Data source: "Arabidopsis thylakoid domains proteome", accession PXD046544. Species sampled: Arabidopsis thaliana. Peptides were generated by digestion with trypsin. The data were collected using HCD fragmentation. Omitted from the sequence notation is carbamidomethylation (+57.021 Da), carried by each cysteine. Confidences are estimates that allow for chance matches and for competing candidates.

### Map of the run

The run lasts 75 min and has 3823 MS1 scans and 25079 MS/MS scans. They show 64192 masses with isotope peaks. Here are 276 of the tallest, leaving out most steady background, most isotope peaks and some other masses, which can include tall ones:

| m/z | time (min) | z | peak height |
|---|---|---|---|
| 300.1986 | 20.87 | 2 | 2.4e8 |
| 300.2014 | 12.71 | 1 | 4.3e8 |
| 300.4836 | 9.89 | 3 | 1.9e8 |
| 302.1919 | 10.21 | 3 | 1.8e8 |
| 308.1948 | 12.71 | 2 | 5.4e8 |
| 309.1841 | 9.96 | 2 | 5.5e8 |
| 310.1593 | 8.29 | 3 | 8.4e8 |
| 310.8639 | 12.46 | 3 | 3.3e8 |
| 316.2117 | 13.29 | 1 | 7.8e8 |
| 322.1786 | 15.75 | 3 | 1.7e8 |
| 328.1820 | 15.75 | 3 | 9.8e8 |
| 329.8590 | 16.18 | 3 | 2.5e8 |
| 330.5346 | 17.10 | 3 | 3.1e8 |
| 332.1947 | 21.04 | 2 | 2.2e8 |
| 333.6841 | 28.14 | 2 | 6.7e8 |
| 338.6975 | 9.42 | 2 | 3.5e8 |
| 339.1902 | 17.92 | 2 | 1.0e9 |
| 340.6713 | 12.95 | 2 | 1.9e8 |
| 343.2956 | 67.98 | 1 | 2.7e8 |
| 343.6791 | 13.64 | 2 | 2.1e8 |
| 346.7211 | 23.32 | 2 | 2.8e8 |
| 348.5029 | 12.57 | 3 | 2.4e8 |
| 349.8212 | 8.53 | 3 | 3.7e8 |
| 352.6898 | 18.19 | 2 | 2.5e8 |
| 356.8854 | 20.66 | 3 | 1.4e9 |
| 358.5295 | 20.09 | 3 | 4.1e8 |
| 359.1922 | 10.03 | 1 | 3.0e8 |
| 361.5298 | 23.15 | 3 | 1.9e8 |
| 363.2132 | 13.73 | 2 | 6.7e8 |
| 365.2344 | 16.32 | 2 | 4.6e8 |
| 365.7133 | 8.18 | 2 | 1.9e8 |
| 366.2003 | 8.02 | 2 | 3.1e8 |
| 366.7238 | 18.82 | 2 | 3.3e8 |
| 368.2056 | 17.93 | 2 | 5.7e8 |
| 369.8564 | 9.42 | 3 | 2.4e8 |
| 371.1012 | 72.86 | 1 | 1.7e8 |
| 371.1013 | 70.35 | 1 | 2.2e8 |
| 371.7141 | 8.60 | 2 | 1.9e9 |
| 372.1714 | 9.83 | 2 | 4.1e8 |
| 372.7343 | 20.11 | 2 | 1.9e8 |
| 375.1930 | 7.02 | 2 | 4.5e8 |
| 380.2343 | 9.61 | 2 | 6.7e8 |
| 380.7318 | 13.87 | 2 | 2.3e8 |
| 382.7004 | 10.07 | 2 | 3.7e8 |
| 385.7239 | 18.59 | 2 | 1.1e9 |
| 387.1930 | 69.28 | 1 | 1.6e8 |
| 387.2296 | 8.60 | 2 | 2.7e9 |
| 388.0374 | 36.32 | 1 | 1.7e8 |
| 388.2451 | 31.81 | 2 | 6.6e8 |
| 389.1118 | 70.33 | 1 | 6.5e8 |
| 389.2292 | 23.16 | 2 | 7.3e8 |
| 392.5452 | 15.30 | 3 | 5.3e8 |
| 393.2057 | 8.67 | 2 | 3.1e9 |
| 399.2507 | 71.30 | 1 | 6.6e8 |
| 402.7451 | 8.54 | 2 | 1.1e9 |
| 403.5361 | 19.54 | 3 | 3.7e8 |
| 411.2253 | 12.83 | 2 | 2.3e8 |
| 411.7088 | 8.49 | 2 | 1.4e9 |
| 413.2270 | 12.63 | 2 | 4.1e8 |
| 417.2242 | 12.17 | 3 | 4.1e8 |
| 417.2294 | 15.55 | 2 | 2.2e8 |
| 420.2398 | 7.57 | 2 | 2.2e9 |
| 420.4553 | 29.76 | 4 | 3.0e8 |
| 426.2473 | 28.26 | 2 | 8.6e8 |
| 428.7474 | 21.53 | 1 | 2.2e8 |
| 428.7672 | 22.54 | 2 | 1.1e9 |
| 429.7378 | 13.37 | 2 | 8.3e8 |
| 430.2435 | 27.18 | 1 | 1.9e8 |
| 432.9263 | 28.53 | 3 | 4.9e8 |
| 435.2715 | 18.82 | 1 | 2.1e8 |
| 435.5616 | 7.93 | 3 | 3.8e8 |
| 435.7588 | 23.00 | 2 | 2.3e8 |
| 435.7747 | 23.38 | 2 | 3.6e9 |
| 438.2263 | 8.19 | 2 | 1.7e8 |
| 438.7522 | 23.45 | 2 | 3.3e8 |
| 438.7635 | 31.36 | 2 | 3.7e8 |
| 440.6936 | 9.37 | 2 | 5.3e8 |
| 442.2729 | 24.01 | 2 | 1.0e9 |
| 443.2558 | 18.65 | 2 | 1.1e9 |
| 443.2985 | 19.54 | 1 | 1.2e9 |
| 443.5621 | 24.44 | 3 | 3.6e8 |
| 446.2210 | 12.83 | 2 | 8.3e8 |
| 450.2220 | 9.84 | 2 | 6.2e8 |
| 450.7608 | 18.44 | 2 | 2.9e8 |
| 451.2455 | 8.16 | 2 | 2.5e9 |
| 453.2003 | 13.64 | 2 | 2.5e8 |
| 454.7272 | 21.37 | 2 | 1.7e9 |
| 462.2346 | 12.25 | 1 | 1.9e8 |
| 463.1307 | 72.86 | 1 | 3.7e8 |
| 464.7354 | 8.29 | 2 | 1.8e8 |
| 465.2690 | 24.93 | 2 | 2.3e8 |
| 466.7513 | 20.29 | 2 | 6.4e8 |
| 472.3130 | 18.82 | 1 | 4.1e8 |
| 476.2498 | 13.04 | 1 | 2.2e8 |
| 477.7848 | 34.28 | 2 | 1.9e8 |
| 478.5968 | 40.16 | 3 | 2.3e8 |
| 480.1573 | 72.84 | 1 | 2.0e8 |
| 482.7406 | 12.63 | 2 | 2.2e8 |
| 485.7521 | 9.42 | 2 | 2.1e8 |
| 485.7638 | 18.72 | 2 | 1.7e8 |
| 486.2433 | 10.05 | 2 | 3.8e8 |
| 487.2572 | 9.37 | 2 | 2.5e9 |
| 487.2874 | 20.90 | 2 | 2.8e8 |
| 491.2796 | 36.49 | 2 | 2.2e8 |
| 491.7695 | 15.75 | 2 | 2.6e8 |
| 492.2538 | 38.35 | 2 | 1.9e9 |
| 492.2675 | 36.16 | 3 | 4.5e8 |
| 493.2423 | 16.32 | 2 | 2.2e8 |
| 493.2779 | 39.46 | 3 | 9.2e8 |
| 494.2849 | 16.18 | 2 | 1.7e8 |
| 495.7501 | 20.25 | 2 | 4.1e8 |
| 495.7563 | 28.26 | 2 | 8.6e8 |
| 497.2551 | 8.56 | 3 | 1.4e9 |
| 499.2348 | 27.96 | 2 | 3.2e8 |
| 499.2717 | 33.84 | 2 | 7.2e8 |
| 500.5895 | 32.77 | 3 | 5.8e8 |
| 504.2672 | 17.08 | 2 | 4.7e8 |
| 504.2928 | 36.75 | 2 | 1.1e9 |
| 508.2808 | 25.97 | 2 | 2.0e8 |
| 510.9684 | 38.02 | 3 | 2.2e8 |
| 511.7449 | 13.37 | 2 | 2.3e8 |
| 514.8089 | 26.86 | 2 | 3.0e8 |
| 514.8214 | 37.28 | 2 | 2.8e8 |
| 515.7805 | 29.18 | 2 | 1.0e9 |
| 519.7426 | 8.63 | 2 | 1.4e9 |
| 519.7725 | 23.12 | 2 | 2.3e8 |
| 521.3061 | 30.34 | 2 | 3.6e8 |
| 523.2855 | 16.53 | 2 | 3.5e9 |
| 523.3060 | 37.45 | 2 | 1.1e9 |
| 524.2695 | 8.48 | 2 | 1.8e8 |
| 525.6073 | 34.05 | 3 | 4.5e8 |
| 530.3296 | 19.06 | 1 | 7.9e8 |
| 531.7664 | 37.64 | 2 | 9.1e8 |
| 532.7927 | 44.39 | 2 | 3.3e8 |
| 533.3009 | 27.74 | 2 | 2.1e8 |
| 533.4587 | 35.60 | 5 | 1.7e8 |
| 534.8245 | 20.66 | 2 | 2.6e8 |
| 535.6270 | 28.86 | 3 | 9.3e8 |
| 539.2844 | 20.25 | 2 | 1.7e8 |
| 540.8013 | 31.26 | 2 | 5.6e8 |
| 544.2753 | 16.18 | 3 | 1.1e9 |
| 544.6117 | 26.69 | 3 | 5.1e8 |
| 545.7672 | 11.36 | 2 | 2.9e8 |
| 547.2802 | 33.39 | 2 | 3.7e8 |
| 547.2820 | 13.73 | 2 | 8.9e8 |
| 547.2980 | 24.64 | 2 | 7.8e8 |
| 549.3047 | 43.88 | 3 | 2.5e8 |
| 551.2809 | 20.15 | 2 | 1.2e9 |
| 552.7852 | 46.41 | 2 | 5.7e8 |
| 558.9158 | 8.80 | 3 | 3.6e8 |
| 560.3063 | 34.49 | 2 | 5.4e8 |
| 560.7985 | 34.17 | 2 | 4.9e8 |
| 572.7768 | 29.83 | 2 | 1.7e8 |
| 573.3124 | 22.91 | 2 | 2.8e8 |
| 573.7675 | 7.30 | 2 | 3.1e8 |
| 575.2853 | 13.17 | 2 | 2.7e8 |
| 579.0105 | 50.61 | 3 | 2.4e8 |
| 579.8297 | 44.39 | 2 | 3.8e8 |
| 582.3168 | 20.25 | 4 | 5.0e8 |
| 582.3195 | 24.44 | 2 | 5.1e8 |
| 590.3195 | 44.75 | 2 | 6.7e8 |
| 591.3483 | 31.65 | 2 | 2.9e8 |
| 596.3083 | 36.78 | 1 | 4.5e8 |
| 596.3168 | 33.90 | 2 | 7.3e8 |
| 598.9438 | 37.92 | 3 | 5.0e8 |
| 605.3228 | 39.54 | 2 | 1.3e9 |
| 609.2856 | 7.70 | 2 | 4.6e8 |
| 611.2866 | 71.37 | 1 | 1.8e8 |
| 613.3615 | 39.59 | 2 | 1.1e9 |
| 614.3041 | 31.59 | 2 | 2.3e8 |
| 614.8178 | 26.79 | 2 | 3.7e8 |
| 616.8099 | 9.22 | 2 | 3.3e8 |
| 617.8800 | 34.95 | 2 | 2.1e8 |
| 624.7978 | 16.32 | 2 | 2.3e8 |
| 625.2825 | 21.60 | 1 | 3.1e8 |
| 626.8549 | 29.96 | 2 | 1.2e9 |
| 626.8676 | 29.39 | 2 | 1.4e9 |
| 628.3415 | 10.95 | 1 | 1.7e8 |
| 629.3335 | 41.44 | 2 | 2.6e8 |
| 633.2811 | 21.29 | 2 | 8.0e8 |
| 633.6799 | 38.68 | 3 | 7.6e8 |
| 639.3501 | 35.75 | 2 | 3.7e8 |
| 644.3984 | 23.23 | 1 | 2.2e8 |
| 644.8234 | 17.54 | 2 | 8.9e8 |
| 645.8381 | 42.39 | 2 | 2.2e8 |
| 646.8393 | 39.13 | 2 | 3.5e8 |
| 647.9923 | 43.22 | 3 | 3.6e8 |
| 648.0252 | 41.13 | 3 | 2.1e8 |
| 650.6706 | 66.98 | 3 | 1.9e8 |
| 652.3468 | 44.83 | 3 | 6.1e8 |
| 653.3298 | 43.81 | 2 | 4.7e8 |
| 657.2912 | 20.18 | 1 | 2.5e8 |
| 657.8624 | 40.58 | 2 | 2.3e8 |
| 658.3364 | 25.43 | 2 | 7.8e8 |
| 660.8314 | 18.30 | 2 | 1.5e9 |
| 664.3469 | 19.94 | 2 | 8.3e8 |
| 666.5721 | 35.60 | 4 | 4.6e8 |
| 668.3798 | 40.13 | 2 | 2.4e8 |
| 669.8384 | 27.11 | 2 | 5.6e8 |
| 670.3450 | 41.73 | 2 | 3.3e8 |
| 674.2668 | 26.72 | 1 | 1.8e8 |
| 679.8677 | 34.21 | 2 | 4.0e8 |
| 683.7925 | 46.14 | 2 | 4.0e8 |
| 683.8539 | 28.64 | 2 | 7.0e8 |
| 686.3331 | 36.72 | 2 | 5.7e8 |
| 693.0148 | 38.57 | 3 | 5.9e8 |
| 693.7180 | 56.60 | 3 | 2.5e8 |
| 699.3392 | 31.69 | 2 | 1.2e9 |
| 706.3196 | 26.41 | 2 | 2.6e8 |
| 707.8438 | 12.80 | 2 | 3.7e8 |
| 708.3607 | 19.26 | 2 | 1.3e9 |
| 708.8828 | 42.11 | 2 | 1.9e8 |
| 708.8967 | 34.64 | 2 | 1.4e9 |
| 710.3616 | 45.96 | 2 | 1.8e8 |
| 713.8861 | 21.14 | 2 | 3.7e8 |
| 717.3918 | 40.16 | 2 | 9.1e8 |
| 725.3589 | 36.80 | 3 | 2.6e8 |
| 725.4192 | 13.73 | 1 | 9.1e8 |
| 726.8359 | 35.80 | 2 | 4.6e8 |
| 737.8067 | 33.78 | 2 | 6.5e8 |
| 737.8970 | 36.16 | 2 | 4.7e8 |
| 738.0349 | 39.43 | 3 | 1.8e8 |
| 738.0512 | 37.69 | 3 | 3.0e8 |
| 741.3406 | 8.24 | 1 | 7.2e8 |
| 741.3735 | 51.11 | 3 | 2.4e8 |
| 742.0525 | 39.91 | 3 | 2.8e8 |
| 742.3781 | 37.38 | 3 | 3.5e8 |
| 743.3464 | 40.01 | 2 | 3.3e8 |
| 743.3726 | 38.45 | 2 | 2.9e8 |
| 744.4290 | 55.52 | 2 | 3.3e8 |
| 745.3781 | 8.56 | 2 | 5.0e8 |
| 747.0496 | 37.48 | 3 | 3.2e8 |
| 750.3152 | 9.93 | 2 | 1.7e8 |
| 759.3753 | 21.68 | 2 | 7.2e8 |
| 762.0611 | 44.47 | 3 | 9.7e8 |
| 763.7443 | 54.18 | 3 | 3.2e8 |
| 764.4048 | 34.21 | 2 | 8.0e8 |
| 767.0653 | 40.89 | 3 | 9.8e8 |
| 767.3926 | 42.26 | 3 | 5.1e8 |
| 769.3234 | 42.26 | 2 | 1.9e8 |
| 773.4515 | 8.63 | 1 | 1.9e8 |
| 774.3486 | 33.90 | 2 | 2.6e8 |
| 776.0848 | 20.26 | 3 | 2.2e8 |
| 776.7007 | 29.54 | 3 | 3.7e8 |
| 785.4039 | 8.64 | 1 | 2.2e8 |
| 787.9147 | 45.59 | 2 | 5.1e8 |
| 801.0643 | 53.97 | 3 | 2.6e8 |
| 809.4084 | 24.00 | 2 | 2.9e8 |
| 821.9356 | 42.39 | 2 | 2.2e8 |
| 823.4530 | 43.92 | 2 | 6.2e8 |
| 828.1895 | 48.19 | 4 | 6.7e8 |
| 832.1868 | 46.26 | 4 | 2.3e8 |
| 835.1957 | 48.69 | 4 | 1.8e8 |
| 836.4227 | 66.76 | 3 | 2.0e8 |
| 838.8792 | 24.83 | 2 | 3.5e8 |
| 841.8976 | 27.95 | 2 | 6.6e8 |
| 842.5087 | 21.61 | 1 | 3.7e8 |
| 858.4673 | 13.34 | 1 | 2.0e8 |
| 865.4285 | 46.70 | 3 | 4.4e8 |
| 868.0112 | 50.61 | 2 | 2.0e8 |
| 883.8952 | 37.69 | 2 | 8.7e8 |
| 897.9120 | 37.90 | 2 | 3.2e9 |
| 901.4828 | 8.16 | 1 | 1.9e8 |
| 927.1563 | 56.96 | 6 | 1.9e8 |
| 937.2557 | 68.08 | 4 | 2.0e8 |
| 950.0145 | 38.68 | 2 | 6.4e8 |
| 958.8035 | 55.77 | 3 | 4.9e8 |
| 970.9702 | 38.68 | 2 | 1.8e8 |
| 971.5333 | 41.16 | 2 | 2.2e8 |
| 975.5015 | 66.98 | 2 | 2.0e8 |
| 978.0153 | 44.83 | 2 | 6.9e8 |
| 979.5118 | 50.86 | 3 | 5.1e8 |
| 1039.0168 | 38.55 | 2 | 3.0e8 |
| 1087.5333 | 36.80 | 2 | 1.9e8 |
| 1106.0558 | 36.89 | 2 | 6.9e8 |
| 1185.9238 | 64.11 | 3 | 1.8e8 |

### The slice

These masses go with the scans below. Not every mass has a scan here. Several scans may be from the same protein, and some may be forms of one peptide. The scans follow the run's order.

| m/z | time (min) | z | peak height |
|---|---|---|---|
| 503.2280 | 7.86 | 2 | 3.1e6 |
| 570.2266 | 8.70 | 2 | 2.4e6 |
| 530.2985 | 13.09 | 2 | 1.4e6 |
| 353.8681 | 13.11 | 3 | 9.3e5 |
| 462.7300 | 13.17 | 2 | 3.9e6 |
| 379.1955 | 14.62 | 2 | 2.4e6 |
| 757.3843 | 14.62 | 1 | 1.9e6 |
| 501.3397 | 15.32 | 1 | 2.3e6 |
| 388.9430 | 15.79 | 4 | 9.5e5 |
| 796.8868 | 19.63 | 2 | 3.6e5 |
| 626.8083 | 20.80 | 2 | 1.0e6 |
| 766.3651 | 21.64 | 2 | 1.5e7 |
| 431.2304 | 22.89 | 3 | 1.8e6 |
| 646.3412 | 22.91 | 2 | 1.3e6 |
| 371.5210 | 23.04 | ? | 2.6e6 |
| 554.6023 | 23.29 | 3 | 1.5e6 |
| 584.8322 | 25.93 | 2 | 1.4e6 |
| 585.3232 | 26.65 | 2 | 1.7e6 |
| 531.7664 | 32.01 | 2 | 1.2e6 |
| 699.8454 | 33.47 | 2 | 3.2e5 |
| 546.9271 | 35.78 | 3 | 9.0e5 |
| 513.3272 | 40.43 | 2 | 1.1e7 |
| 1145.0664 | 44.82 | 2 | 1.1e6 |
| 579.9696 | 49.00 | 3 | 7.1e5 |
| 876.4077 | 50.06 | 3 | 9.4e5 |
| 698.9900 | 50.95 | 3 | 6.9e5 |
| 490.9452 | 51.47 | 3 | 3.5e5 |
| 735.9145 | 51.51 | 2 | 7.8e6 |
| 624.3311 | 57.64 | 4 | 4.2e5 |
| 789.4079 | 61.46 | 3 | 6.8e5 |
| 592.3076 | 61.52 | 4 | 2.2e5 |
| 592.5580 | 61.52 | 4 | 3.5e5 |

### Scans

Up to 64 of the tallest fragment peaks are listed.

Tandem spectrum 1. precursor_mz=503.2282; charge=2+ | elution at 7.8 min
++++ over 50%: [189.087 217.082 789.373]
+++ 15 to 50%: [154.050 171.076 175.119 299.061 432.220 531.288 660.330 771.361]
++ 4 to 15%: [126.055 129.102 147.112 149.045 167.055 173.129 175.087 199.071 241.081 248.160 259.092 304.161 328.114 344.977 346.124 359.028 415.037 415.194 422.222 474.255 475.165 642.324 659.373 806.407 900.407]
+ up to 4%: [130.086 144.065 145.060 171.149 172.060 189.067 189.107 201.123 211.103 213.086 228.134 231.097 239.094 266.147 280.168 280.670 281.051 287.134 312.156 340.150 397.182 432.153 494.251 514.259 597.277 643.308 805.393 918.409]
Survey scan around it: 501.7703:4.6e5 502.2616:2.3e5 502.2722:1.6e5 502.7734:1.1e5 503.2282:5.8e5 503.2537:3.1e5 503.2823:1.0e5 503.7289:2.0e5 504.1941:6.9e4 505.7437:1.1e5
Assigned peaks:
ion	m/z
y1	175.119
y2	304.161
y3	432.220
y4	531.288
y4++	266.147
y5	660.330
y6	789.373
y7	918.409
b2	217.082
b3	346.124
b4	475.165
y2-NH3	287.134
y3-NH3	415.194
y4-NH3	514.259
y5-H2O	642.324
y5-NH3	643.308
y6-H2O	771.361
y7-H2O	900.407
b2-H2O	199.071
b3-H2O	328.114
a2	189.087
int VQ	228.134
int EE-CO	231.097
int EE-H2O	241.081
int EE	259.092
Candidate sequences:
1) SEEEVQER | firm, 99%
From: hypothetical protein (AXX17_At2g40150, A0A178VN99)

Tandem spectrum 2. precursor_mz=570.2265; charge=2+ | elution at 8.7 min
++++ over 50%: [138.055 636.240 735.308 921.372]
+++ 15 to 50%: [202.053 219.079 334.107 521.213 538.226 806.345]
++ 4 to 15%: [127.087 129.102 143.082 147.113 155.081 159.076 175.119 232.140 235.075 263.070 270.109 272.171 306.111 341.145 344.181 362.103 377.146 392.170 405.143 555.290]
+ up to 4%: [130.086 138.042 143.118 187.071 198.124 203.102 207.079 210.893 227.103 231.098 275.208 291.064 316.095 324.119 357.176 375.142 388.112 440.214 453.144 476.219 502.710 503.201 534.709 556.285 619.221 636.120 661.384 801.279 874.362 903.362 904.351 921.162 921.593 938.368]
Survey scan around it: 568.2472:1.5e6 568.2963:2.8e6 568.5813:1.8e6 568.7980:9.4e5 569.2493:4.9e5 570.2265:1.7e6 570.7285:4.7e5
Assigned peaks:
ion	m/z
y1	175.119
y2	232.140
y3	392.170
y4	521.213
y5	636.240
y6	735.308
y7	806.345
y8	921.372
y9++	534.709
b2	219.079
b3	334.107
b4	405.143
y3-NH3	375.142
y4-H2O	503.201
y8-H2O	903.362
y8-NH3	904.351
y9-CH4SO++	502.710
b2-CH4SO	155.081
b3-CH4SO	270.109
b3-H2O	316.095
b4-CH4SO	341.145
b5-CH4SO	440.214
a3	306.111
a4	377.146
precursor-CH4SO++	538.226
int DA-CO	159.076
int DA	187.071
int M[+15.9949]D-CO	235.075
int M[+15.9949]D	263.070
Candidate sequences:
1) AM[+15.9949]DAVDECGR | firm, 99%
From: Uncharacterized protein At5g03900, chloroplastic (At5g03900, Q8GW20)

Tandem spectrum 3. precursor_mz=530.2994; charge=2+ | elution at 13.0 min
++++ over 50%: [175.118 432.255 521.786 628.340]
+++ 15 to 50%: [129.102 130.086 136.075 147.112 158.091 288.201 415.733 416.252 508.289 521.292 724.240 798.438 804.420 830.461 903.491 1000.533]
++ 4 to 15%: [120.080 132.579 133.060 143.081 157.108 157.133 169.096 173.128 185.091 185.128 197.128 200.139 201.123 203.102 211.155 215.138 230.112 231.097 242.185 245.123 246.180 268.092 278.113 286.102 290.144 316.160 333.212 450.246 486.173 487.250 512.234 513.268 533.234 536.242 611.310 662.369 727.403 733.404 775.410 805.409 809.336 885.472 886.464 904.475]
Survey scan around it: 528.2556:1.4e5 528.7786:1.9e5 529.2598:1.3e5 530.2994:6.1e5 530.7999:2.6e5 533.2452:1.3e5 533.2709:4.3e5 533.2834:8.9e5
Assigned peaks:
ion	m/z
y1	175.118
y4	432.255
y8	804.420
y9	903.491
b6	628.340
b7	727.403
b8	798.438
b9	885.472
y1-H2O	157.108
y1-NH3	158.091
y2-NH3	245.123
y3-NH3	316.160
y9-NH3	886.464
b6-NH3	611.310
precursor-H2O++	521.292
precursor-NH3++	521.786
int VT-CO	173.128
int VT	201.123
Candidate sequences:
1) RVTVGDVASR | firm, 99%
From: Uncharacterized protein At5g03900, chloroplastic (At5g03900, Q8GW20)

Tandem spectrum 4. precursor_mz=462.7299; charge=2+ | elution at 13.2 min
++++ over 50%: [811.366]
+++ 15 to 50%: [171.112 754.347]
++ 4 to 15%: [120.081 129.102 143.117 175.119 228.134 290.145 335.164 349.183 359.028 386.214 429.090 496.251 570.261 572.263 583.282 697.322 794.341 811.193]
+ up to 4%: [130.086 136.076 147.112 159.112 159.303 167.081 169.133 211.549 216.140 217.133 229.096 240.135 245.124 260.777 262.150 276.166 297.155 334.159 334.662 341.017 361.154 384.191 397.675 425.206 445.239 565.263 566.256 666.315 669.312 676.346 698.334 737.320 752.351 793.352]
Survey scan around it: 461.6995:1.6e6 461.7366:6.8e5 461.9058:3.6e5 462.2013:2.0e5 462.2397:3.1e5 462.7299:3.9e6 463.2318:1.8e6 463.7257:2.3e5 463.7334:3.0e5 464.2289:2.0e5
Assigned peaks:
ion	m/z
y1	175.119
y2	262.150
y3	349.183
y4	496.251
y5	583.282
y6	697.322
y7	754.347
y8	811.366
b2	171.112
b3	228.134
y2-NH3	245.124
y5-NH3	566.256
y7-NH3	737.320
y8-H2O	793.352
y8-NH3	794.341
y8-NH3++	397.675
a2	143.117
imm F	120.081
Candidate sequences:
1) IGGNSFSSR | firm, 99%
From: FLUCTUATING-LIGHT-ACCLIMATION protein 1, chloroplastic (FLAP1, Q8RWI0)

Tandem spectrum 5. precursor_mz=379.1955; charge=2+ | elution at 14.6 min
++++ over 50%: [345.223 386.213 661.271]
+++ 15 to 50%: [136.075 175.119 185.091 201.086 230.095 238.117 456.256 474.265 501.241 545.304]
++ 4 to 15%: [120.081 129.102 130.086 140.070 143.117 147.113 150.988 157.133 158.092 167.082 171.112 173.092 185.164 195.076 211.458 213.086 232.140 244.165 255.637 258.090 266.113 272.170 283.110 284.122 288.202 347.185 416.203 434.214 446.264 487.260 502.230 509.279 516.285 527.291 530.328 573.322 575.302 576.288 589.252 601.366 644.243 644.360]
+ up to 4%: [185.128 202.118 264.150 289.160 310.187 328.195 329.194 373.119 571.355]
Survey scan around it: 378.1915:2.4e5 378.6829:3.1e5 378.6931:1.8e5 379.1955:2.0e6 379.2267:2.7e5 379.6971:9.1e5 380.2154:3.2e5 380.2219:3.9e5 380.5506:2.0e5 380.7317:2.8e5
Assigned peaks:
ion	m/z
y1	175.119
y2	288.202
y3	345.223
y4	474.265
y5	545.304
b2	213.086
b3	284.122
y1-NH3	158.092
y3-NH3	328.195
y4-H2O	456.256
y5-H2O	527.291
y5-H2O++	264.150
b2-H2O	195.076
b3-H2O	266.113
a2	185.091
Candidate sequences:
1) [-17.0265]-QTAEGLR | firm, 98%
From: Photosynthetic NDH subunit of lumenal location 2, chloroplastic (PNSL2, Q9XI73)

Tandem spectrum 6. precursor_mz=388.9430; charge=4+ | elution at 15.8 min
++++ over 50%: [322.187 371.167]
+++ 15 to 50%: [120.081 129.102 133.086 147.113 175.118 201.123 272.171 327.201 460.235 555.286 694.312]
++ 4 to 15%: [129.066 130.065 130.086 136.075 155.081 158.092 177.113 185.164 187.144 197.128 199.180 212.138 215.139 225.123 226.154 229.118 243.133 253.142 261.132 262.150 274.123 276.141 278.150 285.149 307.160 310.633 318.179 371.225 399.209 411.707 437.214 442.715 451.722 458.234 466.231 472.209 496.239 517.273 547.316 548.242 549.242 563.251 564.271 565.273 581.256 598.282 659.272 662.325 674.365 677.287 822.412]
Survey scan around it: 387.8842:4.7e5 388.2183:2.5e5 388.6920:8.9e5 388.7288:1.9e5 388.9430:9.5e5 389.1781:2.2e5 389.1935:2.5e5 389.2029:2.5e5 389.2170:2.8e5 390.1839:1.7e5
Assigned peaks:
ion	m/z
y1	175.118
y2	322.187
y3	437.214
y4	565.273
y5	694.312
y6	822.412
y6++	411.707
y7++	460.235
y7+++	307.160
b2	276.141
y1-NH3	158.092
y4-NH3	548.242
y5-NH3	677.287
y7-NH3++	451.722
b2-CH4SO	212.138
int KLE	371.225
int PKEQD	598.282
imm F	120.081
y4-NH3 isotope	549.242
Candidate sequences:
1) M[+15.9949]KLEDPKEQDFR with an M+1 precursor | firm, 99%
From: NAD(P)H-quinone oxidoreductase subunit T, chloroplastic (ndhT, Q9SMS0)

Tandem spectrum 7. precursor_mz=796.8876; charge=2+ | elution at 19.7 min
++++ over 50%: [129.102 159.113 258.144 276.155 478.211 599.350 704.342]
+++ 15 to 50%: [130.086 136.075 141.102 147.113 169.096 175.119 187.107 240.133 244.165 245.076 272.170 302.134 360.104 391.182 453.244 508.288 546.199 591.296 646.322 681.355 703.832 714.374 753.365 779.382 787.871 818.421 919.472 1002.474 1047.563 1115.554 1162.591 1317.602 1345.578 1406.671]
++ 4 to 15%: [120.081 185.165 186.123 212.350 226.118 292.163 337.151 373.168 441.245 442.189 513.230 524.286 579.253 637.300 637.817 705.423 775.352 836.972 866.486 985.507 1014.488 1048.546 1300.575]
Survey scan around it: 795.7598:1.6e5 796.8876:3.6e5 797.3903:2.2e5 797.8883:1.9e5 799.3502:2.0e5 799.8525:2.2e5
Assigned peaks:
ion	m/z
y1	147.113
y2	276.155
y3	391.182
y4	478.211
y5	591.296
y7	818.421
y8	919.472
y9	1047.563
y9++	524.286
y10	1162.591
y11++	646.322
y12	1406.671
y12++	703.832
y13++	753.365
b2	187.107
b3	302.134
b5	546.199
b7	775.352
b9	1002.474
b10	1115.554
b12	1317.602
y1-H2O	129.102
y1-NH3	130.086
y2-H2O	258.144
y3-H2O	373.168
y11-NH3++	637.817
b2-H2O	169.096
b12-NH3	1300.575
a2	159.113
precursor-H2O++	787.871
int DE	245.076
int DED	360.104
Candidate sequences:
1) SVDEDKTNLLSDEK | firm, 99%
From: NAD(P)H-quinone oxidoreductase subunit T, chloroplastic (ndhT, Q9SMS0)

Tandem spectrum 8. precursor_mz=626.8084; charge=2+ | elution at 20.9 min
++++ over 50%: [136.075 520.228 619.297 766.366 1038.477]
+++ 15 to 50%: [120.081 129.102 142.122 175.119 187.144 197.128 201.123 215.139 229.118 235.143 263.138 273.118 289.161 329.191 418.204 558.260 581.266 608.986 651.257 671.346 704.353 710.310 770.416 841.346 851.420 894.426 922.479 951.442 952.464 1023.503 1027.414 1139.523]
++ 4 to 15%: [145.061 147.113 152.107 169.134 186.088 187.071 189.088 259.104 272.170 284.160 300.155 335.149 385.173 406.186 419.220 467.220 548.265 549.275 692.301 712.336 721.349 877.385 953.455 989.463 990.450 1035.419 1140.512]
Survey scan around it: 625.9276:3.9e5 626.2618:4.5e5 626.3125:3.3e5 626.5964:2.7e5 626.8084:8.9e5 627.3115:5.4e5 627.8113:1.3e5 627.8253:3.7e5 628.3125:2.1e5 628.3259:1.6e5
Assigned peaks:
ion	m/z
y1	175.119
y2	335.149
y3	406.186
y4	520.228
y5	619.297
y6	766.366
y7	894.426
y8	951.442
y9	1038.477
y10	1139.523
b2	215.139
b2-H2O	197.128
b3-H2O	284.160
a2	187.144
int SGQ	273.118
imm F	120.081
Candidate sequences:
1) LTSGQFVNACR | firm, 99%
From: Pyridoxal reductase, chloroplastic (PLR1, Q56Y42)

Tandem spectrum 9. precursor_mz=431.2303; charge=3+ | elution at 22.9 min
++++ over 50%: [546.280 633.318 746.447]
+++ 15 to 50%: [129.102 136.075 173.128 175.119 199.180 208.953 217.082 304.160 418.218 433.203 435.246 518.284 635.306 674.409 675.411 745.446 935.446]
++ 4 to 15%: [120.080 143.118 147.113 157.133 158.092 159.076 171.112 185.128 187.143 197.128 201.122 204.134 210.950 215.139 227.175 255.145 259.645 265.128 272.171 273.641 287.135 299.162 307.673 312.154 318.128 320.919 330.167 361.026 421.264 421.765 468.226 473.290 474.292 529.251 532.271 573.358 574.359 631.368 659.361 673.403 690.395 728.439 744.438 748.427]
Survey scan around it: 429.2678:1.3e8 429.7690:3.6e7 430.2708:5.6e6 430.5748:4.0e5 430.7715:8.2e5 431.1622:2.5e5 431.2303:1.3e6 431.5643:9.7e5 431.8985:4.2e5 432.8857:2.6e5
Assigned peaks:
ion	m/z
y1	175.119
y2	304.160
y3	433.203
y5	633.318
b3	418.218
b4	546.280
b4++	273.641
b5	659.361
y1-NH3	158.092
y2-NH3	287.135
b4-NH3	529.251
b4-NH3++	265.128
a4	518.284
a5	631.368
int SIE-H2O	312.154
int SIE	330.167
imm F	120.080
Candidate sequences:
1) RFNQLSIEER | good, 95%
From: FLUCTUATING-LIGHT-ACCLIMATION protein 1, chloroplastic (FLAP1, Q8RWI0)

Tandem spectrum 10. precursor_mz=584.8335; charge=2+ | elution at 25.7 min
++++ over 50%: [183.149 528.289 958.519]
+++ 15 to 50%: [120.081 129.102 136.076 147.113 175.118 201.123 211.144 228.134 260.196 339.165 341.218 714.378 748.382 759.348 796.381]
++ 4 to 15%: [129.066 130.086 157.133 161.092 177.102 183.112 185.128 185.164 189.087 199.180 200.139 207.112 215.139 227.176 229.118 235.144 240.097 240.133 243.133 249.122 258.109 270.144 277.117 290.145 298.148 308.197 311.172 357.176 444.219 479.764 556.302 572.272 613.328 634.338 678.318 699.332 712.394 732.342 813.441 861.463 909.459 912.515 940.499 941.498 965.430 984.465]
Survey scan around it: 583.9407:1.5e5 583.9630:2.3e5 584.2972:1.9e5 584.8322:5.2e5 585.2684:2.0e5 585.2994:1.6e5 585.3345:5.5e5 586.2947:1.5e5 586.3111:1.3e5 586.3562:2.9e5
Assigned peaks:
ion	m/z
y1	147.113
y2	260.196
y6	634.338
y7	748.382
y8	861.463
y9	958.519
y9++	479.764
y10++	528.289
b2	211.144
b3	308.197
b9	909.459
y1-H2O	129.102
y1-NH3	130.086
y9-H2O	940.499
y9-NH3	941.498
a2	183.149
int IN-CO	200.139
int DL-CO	201.123
int IN	228.134
int DL	229.118
Candidate sequences:
1) LPPINGTTDLK | firm, 99%
From: FLUCTUATING-LIGHT-ACCLIMATION protein 1, chloroplastic (FLAP1, Q8RWI0)

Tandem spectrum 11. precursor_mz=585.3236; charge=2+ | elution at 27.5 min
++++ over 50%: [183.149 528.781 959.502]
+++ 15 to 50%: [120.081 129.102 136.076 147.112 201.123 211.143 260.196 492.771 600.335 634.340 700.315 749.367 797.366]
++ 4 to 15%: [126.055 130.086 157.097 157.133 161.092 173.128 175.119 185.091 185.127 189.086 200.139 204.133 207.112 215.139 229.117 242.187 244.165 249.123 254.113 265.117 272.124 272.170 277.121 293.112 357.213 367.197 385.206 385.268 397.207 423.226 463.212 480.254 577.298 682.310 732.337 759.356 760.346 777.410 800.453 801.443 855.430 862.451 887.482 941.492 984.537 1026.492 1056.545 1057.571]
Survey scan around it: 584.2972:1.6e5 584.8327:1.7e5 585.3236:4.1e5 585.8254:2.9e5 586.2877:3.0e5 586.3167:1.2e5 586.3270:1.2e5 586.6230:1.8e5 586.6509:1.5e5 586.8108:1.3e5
Compared with scan 10, this peptide measures about 0.98 Da heavier. Recurring here: that scan's b2, y1, y2 and y6. Moved by the same mass, divided by the ion's charge: that scan's y7 to 749.367, y8 to 862.451, y9 to 959.502, y9++ to 480.254, y10++ to 528.781.
Assigned peaks:
ion	m/z
y1	147.112
y2	260.196
y6	634.340
y7	749.367
y8	862.451
y9	959.502
y9++	480.254
y10	1056.545
y10++	528.781
b2	211.143
y1-H2O	129.102
y1-NH3	130.086
y2-H2O	242.187
y3-H2O	357.213
y7-NH3	732.337
y9-H2O	941.492
b8-H2O	777.410
a2	183.149
int IN[+0.9840]-CO	201.123
int IN[+0.9840]	229.117
int PPIN[+0.9840]	423.226
Candidate sequences:
1) LPPIN[+0.9840]GTTDLK | firm, 99%
From: FLUCTUATING-LIGHT-ACCLIMATION protein 1, chloroplastic (FLAP1, Q8RWI0)

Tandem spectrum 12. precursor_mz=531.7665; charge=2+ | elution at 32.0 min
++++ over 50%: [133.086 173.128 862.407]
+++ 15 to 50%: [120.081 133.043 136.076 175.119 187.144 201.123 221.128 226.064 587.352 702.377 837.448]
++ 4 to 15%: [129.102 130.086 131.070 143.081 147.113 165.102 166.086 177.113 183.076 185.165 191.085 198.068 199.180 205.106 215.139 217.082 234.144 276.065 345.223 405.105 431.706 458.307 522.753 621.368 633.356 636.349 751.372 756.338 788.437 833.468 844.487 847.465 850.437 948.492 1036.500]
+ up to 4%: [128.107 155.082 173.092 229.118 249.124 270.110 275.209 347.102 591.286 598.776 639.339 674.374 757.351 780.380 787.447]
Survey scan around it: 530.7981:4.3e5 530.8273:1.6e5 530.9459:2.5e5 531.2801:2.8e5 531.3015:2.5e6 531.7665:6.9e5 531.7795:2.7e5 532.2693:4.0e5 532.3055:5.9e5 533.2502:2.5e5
Assigned peaks:
ion	m/z
y1	175.119
y3	345.223
y4	458.307
y5	587.352
y6	702.377
y7	862.407
y7++	431.706
b2	201.123
a2	173.128
int CDE	405.105
imm C(cam)	133.043
Candidate sequences:
1) SICDELGIR | firm, 99%
From: Pyridoxal reductase, chloroplastic (PLR1, Q56Y42)

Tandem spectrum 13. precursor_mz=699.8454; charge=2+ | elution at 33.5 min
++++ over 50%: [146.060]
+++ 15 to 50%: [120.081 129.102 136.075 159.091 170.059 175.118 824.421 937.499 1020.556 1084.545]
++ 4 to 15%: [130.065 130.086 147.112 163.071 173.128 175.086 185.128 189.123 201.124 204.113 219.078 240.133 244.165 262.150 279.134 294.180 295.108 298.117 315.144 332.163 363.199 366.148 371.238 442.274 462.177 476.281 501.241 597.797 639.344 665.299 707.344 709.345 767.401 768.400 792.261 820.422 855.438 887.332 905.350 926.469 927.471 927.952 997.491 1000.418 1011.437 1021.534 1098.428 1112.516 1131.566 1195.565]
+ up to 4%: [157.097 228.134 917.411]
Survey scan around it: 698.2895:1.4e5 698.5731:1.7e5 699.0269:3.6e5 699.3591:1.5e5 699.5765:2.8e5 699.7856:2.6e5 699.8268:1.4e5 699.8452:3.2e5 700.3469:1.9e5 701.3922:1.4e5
Assigned peaks:
ion	m/z
y1	175.118
y2	262.150
y3	363.199
y4	476.281
y5	639.344
y6	767.401
y7	824.421
y8	937.499
y9	1084.545
b2	315.144
b3	462.177
y10-NH3	1195.565
y10-H2O++	597.797
b2-NH3	298.117
imm Y	136.075
imm W	159.091
Candidate sequences:
1) WQM[+15.9949]IGQYITSR | firm, 99%
From: Uncharacterized protein At5g03900, chloroplastic (At5g03900, Q8GW20)

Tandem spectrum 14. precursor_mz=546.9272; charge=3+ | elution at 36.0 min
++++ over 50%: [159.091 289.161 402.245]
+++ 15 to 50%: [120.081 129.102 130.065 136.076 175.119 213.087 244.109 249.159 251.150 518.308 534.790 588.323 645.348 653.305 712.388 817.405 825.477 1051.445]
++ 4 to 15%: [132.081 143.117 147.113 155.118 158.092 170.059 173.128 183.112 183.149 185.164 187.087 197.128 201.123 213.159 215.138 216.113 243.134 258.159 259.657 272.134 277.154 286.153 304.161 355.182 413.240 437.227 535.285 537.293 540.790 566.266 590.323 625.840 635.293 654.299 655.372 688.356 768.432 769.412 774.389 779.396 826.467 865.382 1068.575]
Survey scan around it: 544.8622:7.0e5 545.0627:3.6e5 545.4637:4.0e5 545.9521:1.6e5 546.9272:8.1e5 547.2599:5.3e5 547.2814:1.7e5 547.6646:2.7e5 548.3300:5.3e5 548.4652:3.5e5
Assigned peaks:
ion	m/z
y1	175.119
y3	289.161
y4	402.245
y5	588.323
y6	645.348
y7	774.389
b2	251.150
b3	437.227
b4	566.266
b5	653.305
b7	865.382
b9	1051.445
y1-NH3	158.092
y3-NH3	272.134
y5-NH3++	286.153
b5-H2O	635.293
int PD	213.087
int GW-CO	216.113
int GW	244.109
imm W	159.091
Candidate sequences:
1) IHWESPDEGWIGGR | firm, 99%
From: NAD(P)H-quinone oxidoreductase subunit T, chloroplastic (ndhT, Q9SMS0)

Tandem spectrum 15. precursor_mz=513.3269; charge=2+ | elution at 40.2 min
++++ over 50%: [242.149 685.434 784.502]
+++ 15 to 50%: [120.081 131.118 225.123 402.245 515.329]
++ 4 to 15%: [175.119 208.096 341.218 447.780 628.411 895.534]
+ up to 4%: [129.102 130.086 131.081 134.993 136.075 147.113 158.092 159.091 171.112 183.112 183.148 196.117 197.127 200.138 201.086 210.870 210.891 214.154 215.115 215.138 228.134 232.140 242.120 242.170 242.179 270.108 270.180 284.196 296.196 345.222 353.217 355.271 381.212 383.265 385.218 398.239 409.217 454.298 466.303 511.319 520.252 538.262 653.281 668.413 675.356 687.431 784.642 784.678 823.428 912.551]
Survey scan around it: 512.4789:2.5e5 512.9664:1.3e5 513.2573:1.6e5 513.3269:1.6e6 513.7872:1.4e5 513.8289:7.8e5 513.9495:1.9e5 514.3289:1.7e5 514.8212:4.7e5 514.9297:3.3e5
Assigned peaks:
ion	m/z
y1	175.119
y2	232.140
y3	345.222
y4	402.245
y5	515.329
y6	628.411
y7	685.434
y8	784.502
b2	242.149
b3	341.218
b4	398.239
b5	511.319
y1-NH3	158.092
y2-NH3	215.115
y4-NH3	385.218
y7-NH3	668.413
y9-NH3	895.534
b2-NH3	225.123
b4-NH3	381.212
a2	214.154
int GL	171.112
int QV-CO	200.138
int QV	228.134
int VGL	270.180
int GLL	284.196
int VGLL	383.265
Candidate sequences:
1) LQVGLLGLGR | firm, 99%
From: FLUCTUATING-LIGHT-ACCLIMATION protein 1, chloroplastic (FLAP1, Q8RWI0)

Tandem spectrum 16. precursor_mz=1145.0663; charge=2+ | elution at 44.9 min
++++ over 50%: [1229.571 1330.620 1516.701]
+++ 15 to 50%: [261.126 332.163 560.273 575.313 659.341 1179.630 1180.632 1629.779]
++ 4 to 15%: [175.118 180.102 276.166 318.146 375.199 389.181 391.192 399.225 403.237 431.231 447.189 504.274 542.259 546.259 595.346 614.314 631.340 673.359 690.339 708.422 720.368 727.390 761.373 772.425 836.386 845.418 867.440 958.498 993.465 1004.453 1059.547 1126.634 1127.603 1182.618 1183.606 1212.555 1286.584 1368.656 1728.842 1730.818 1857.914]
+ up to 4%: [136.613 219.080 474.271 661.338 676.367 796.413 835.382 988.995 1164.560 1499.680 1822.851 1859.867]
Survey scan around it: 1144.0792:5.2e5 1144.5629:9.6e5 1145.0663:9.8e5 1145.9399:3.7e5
Assigned peaks:
ion	m/z
y1	175.118
y3	391.192
y4	504.274
y5	575.313
y6	690.339
y7	761.373
y9	1004.453
y11	1229.571
y12	1330.620
y13	1516.701
y14	1629.779
y15	1728.842
b2	261.126
b3	332.163
b4	431.231
b5	560.273
b6	659.341
b7	772.425
b8	958.498
b9	1059.547
y11-NH3	1212.555
y13-NH3	1499.680
b5-H2O	542.259
b6-CH4SO	595.346
b7-CH4SO	708.422
a4	403.237
int M[+15.9949]A	219.080
int M[+15.9949]AV	318.146
int AVEV	399.225
int M[+15.9949]AVE	447.189
Candidate sequences:
1) IM[+15.9949]AVEVLWTPQNEADALSER with an M+1 precursor | firm, 99%
From: FLUCTUATING-LIGHT-ACCLIMATION protein 1, chloroplastic (FLAP1, Q8RWI0)

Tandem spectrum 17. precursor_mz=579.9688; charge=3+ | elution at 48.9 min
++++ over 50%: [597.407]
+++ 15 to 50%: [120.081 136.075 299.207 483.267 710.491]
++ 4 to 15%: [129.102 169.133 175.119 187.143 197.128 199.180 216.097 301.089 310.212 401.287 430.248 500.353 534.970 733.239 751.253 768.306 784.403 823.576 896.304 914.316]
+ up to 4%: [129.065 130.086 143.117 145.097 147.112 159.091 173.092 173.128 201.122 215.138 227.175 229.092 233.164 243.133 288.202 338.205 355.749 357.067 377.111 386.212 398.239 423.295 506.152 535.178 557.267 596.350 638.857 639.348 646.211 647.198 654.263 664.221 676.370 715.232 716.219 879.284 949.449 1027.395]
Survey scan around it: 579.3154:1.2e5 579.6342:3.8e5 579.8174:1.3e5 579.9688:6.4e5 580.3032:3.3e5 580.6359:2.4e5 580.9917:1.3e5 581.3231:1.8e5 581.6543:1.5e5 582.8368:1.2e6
Assigned peaks:
ion	m/z
y1	175.119
y2	288.202
y3	401.287
y4	500.353
y5	597.407
y5++	299.207
y6	710.491
y6++	355.749
y7	823.576
b5	535.178
b6	664.221
b7	751.253
b8	914.316
b9	1027.395
b6-H2O	646.211
b6-NH3	647.198
b7-H2O	733.239
b8-H2O	896.304
int PV-CO	169.133
int PV	197.128
int IL-CO	199.180
int IL	227.175
int LPV	310.212
int M[+15.9949]ND	377.111
int ILPV	423.295
int M[+15.9949]NDE	506.152
imm Y	136.075
Candidate sequences:
1) SAM[+15.9949]NDESYILPVLLR with an M+1 precursor | firm, 99%
From: Uncharacterized protein At5g03900, chloroplastic (At5g03900, Q8GW20)

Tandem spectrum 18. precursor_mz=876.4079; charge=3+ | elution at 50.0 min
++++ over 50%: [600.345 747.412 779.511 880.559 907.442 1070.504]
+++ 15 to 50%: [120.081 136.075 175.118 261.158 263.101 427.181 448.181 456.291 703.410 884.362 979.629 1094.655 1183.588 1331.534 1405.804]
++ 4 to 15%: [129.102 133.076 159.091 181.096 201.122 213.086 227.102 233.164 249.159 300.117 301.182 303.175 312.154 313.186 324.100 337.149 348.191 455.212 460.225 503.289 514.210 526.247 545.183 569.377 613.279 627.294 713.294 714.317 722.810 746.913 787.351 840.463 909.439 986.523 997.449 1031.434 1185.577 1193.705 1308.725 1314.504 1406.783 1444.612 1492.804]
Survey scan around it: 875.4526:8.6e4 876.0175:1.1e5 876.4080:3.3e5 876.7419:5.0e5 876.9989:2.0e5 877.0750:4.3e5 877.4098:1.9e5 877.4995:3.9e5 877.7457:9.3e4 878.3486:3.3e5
Assigned peaks:
ion	m/z
y1	175.118
y2	303.175
y4	503.289
y5	600.345
y6	747.412
y7	907.442
y8	1070.504
y9	1183.588
b2	263.101
b4	448.181
b7	787.351
b9	1031.434
b12	1331.534
b13	1444.612
b12-NH3	1314.504
int SL	201.122
int PE	227.102
int YC	324.100
int PELD	455.212
int PELDEE	713.294
imm F	120.081
imm Y	136.075
Candidate sequences:
1) FDGQPELDEEGNILYCFPSLQR | firm, 99%
From: Uncharacterized protein At5g03900, chloroplastic (At5g03900, Q8GW20)
Probably co-isolated: FLSPDVDVTPIIPALR (2+), giving b2 261.158, b3 348.191, y4 456.291, y5 569.377, y7 779.511, y8 880.559, y9 979.629, y10 1094.655, y13 1405.804

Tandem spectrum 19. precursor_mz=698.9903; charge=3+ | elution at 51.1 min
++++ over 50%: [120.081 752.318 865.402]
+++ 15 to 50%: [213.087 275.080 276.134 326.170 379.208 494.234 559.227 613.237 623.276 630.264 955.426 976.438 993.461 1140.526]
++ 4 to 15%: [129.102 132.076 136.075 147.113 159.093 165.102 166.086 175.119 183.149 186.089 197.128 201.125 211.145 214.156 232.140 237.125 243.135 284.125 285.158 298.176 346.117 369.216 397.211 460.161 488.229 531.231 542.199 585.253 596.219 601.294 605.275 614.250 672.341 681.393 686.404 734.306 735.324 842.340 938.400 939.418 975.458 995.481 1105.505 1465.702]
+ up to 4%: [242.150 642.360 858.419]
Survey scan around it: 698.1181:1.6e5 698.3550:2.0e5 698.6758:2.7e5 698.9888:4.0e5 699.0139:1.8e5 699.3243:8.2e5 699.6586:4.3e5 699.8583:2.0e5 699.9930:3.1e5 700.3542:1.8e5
Assigned peaks:
ion	m/z
y1	175.119
y2	232.140
y3	379.208
y4	494.234
y5	623.276
y6	752.318
y7	865.402
y8	993.461
y9	1140.526
y12	1465.702
b2	275.080
b3	346.117
b4	460.161
b5	559.227
b6	630.264
b8	842.340
b9	955.426
y6-H2O	734.306
y8-H2O	975.458
y8-NH3	976.438
y8-H2O++	488.229
b5-NH3	542.199
b6-NH3	613.237
b9-NH3	938.400
a5	531.231
int AN	186.089
int PD	213.087
int QI-CO	214.156
int QI	242.150
int IE	243.135
int FQ	276.134
int APD	284.125
int PDI	326.170
int PDIFQ	601.294
imm F	120.081
Candidate sequences:
1) NCANVAPDIFQIEEDFGR | firm, 99%
From: hypothetical protein (AXX17_At2g40150, A0A178VN99)

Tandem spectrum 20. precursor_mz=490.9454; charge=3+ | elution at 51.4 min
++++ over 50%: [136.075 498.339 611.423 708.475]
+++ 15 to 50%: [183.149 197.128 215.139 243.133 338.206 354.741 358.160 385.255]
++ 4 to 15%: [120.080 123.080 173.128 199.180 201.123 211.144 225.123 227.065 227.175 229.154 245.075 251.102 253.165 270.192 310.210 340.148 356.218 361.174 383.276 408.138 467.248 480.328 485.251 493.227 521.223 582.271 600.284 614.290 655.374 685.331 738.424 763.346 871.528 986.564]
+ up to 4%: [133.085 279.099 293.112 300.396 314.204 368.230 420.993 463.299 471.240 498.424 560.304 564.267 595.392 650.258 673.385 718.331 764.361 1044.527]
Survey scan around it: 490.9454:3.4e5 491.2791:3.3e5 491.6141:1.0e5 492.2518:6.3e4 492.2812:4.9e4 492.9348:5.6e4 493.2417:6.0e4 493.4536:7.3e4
Assigned peaks:
ion	m/z
y2	229.154
y3	385.255
y4	498.339
y5	611.423
y6	708.475
y6++	354.741
y8	986.564
b2	243.133
b3	356.218
b5	600.284
b6	763.346
y2-H2O	211.144
y3-NH3	368.230
y4-H2O	480.328
b2-H2O	225.123
b3-H2O	338.206
b4-H2O	467.248
b5-H2O	582.271
a2	215.139
int LL-CO	199.180
int ED-H2O	227.065
int LL	227.175
int ED	245.075
int DY-CO	251.102
int LR	270.192
int DY	279.099
int LED-H2O	340.148
int LED	358.160
int LLR	383.276
int EDY	408.138
int LEDY	521.223
imm Y	136.075
Candidate sequences:
1) ELLEDYPLLRPL | firm, 99%
From: FLUCTUATING-LIGHT-ACCLIMATION protein 1, chloroplastic (FLAP1, Q8RWI0)

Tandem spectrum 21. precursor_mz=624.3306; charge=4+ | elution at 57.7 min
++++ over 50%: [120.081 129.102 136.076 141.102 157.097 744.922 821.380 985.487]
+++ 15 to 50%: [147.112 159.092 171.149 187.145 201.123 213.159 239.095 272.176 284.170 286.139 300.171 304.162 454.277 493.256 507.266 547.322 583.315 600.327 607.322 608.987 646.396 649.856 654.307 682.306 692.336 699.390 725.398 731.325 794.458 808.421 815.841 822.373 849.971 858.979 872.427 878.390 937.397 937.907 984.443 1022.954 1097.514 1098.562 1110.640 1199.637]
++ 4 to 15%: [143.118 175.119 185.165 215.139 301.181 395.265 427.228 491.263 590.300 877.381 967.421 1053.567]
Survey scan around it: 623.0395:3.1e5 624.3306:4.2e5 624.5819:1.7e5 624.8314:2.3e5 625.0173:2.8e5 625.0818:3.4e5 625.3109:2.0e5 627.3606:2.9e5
Assigned peaks:
ion	m/z
y1	147.112
y2	284.170
y4	454.277
y5	583.315
y7	725.398
y8	872.427
y9++	493.256
y11	1199.637
y11++	600.327
y12++	649.856
y13++	699.390
b5	491.263
b7	692.336
b8	821.380
b9	984.443
b10	1097.514
y1-H2O	129.102
b9-NH3	967.421
imm F	120.081
imm Y	136.076
Candidate sequences:
1) KASGFSNEYIVVTILM[+15.9949]AAEGIHK | firm, 99%
From: FLUCTUATING-LIGHT-ACCLIMATION protein 1, chloroplastic (FLAP1, Q8RWI0)

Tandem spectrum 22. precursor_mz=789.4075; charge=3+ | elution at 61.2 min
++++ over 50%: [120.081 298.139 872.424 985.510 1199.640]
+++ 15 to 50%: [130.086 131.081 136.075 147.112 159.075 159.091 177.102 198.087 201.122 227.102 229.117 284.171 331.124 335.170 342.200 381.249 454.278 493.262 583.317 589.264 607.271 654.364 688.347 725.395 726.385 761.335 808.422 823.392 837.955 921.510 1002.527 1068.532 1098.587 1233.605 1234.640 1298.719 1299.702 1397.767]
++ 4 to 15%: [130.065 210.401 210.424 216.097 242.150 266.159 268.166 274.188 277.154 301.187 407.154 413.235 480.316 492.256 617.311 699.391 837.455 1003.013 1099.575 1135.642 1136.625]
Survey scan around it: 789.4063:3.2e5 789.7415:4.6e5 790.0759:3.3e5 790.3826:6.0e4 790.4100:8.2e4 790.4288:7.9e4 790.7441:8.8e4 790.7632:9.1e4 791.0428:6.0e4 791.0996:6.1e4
Against scan 21, this peptide measures about 128.09 Da lighter. Shared peaks include scan 21's y2, y4, y5, y7, y8, y9++, y11 and y13++.
Assigned peaks:
ion	m/z
y1	147.112
y2	284.171
y4	454.278
y5	583.317
y6	654.364
y7	725.395
y8	872.424
y9	985.510
y9++	493.262
y10	1098.587
y11	1199.640
y12	1298.719
y13	1397.767
y13++	699.391
y15++	837.455
y18++	1002.527
b2	159.075
b3	216.097
y1-NH3	130.086
y2-H2O	266.159
y9-CH4SO	921.510
y11-CH4SO	1135.642
b3-H2O	198.087
a2	131.081
int VT	201.122
int YI	277.154
int SNE	331.124
int NEY	407.154
imm F	120.081
imm Y	136.075
y15++ isotope	837.955
Candidate sequences:
1) ASGFSNEYIVVTILM[+15.9949]AAEGIHK | firm, 99%
From: FLUCTUATING-LIGHT-ACCLIMATION protein 1, chloroplastic (FLAP1, Q8RWI0)

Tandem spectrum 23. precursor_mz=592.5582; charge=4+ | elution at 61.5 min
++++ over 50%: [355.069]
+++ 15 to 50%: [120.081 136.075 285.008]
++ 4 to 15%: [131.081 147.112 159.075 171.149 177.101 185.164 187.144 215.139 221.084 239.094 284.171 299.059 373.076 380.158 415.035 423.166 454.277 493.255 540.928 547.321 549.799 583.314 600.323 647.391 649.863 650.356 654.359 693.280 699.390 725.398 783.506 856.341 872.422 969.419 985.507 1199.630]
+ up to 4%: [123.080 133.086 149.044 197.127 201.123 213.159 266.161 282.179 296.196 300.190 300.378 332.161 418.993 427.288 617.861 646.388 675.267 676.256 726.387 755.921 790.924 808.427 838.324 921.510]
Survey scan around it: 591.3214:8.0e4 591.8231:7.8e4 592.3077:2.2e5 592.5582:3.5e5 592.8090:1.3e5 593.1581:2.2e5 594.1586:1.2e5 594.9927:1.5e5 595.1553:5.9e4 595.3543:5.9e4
Assigned peaks:
ion	m/z
y1	147.112
y2	284.171
y4	454.277
y5	583.314
y6	654.359
y7	725.398
y8	872.422
y9	985.507
y9++	493.255
y10++	549.799
y11	1199.630
y11++	600.323
y12++	649.863
y13++	699.390
y14++	755.921
b2	159.075
b7	693.280
b8	856.341
b9	969.419
y2-H2O	266.161
y8-CH4SO	808.427
y9-CH4SO	921.510
y12-CH4SO++	617.861
b7-H2O	675.267
b7-NH3	676.256
b8-H2O	838.324
a2	131.081
int IV-CO	185.164
int TI-CO	187.144
int TI-H2O	197.127
int VT	201.123
int IV	213.159
int TI	215.139
int VVT-H2O	282.179
int VVT	300.190
int LM[+15.9949]A	332.161
int VTIL	427.288
imm F	120.081
imm Y	136.075
Candidate sequences:
1) ASGFSNEYIVVTILM[+15.9949]AAEGIHK with an M+1 precursor | firm, 99%
From: FLUCTUATING-LIGHT-ACCLIMATION protein 1, chloroplastic (FLAP1, Q8RWI0)

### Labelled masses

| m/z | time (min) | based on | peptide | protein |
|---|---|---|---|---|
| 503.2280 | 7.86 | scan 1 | SEEEVQER | hypothetical protein (A0A178VN99) |
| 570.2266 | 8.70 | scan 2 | AM[+15.9949]DAVDECGR | At5g03900 |
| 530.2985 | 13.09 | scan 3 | RVTVGDVASR | At5g03900 |
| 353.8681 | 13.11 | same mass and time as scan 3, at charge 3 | RVTVGDVASR | At5g03900 |
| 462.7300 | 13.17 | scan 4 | IGGNSFSSR | FLAP1 |
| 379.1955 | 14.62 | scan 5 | [-17.0265]-QTAEGLR | PNSL2 |
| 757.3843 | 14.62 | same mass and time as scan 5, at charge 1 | [-17.0265]-QTAEGLR | PNSL2 |
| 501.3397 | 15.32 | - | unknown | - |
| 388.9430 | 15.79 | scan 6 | M[+15.9949]KLEDPKEQDFR with an M+1 precursor | ndhT |
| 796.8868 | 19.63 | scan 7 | SVDEDKTNLLSDEK | ndhT |
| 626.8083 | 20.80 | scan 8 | LTSGQFVNACR | PLR1 |
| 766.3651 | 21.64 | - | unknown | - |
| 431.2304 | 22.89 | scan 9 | RFNQLSIEER | FLAP1 |
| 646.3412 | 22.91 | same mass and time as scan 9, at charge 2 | RFNQLSIEER | FLAP1 |
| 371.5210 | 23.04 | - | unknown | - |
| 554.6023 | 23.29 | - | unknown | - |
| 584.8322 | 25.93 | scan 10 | LPPINGTTDLK | FLAP1 |
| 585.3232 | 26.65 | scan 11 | LPPIN[+0.9840]GTTDLK | FLAP1 |
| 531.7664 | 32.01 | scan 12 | SICDELGIR | PLR1 |
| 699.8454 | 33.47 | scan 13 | WQM[+15.9949]IGQYITSR | At5g03900 |
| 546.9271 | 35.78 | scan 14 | IHWESPDEGWIGGR | ndhT |
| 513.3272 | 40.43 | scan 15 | LQVGLLGLGR | FLAP1 |
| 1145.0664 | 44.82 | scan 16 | IM[+15.9949]AVEVLWTPQNEADALSER with an M+1 precursor | FLAP1 |
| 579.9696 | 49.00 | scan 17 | SAM[+15.9949]NDESYILPVLLR with an M+1 precursor | At5g03900 |
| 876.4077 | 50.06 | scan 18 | FDGQPELDEEGNILYCFPSLQR | At5g03900 |
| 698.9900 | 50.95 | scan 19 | NCANVAPDIFQIEEDFGR | hypothetical protein (A0A178VN99) |
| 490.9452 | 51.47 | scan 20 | ELLEDYPLLRPL | FLAP1 |
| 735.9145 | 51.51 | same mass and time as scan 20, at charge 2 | ELLEDYPLLRPL | FLAP1 |
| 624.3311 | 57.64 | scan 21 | KASGFSNEYIVVTILM[+15.9949]AAEGIHK | FLAP1 |
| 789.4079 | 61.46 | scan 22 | ASGFSNEYIVVTILM[+15.9949]AAEGIHK | FLAP1 |
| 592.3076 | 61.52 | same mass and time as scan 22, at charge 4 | ASGFSNEYIVVTILM[+15.9949]AAEGIHK | FLAP1 |
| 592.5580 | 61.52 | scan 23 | ASGFSNEYIVVTILM[+15.9949]AAEGIHK with an M+1 precursor | FLAP1 |

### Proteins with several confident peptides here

- Scans 1 and 19: 2 peptides of hypothetical protein (AXX17_At2g40150, A0A178VN99). These scans cover residues 173-190 and 301-308 of its 344 residues.
- Scans 2, 3, 13, 17 and 18: 5 peptides of Uncharacterized protein At5g03900, chloroplastic (At5g03900, Q8GW20). These scans cover residues 92-111, 278-288 and 308-344 of its 523 residues.
- Scans 4, 9, 10, 11, 15, 16, 20, 21, 22 and 23: 8 peptides of FLUCTUATING-LIGHT-ACCLIMATION protein 1, chloroplastic (FLAP1, Q8RWI0). These scans cover residues 112-120, 214-223, 281-290, 313-346 and 360-391 of its 391 residues.
- Scans 6, 7 and 14: 3 peptides of NAD(P)H-quinone oxidoreductase subunit T, chloroplastic (ndhT, Q9SMS0). These scans cover residues 63-76, 82-95 and 186-197 of its 249 residues.
- Scans 8 and 12: 2 peptides of Pyridoxal reductase, chloroplastic (PLR1, Q56Y42). These scans cover residues 137-147 and 239-247 of its 365 residues.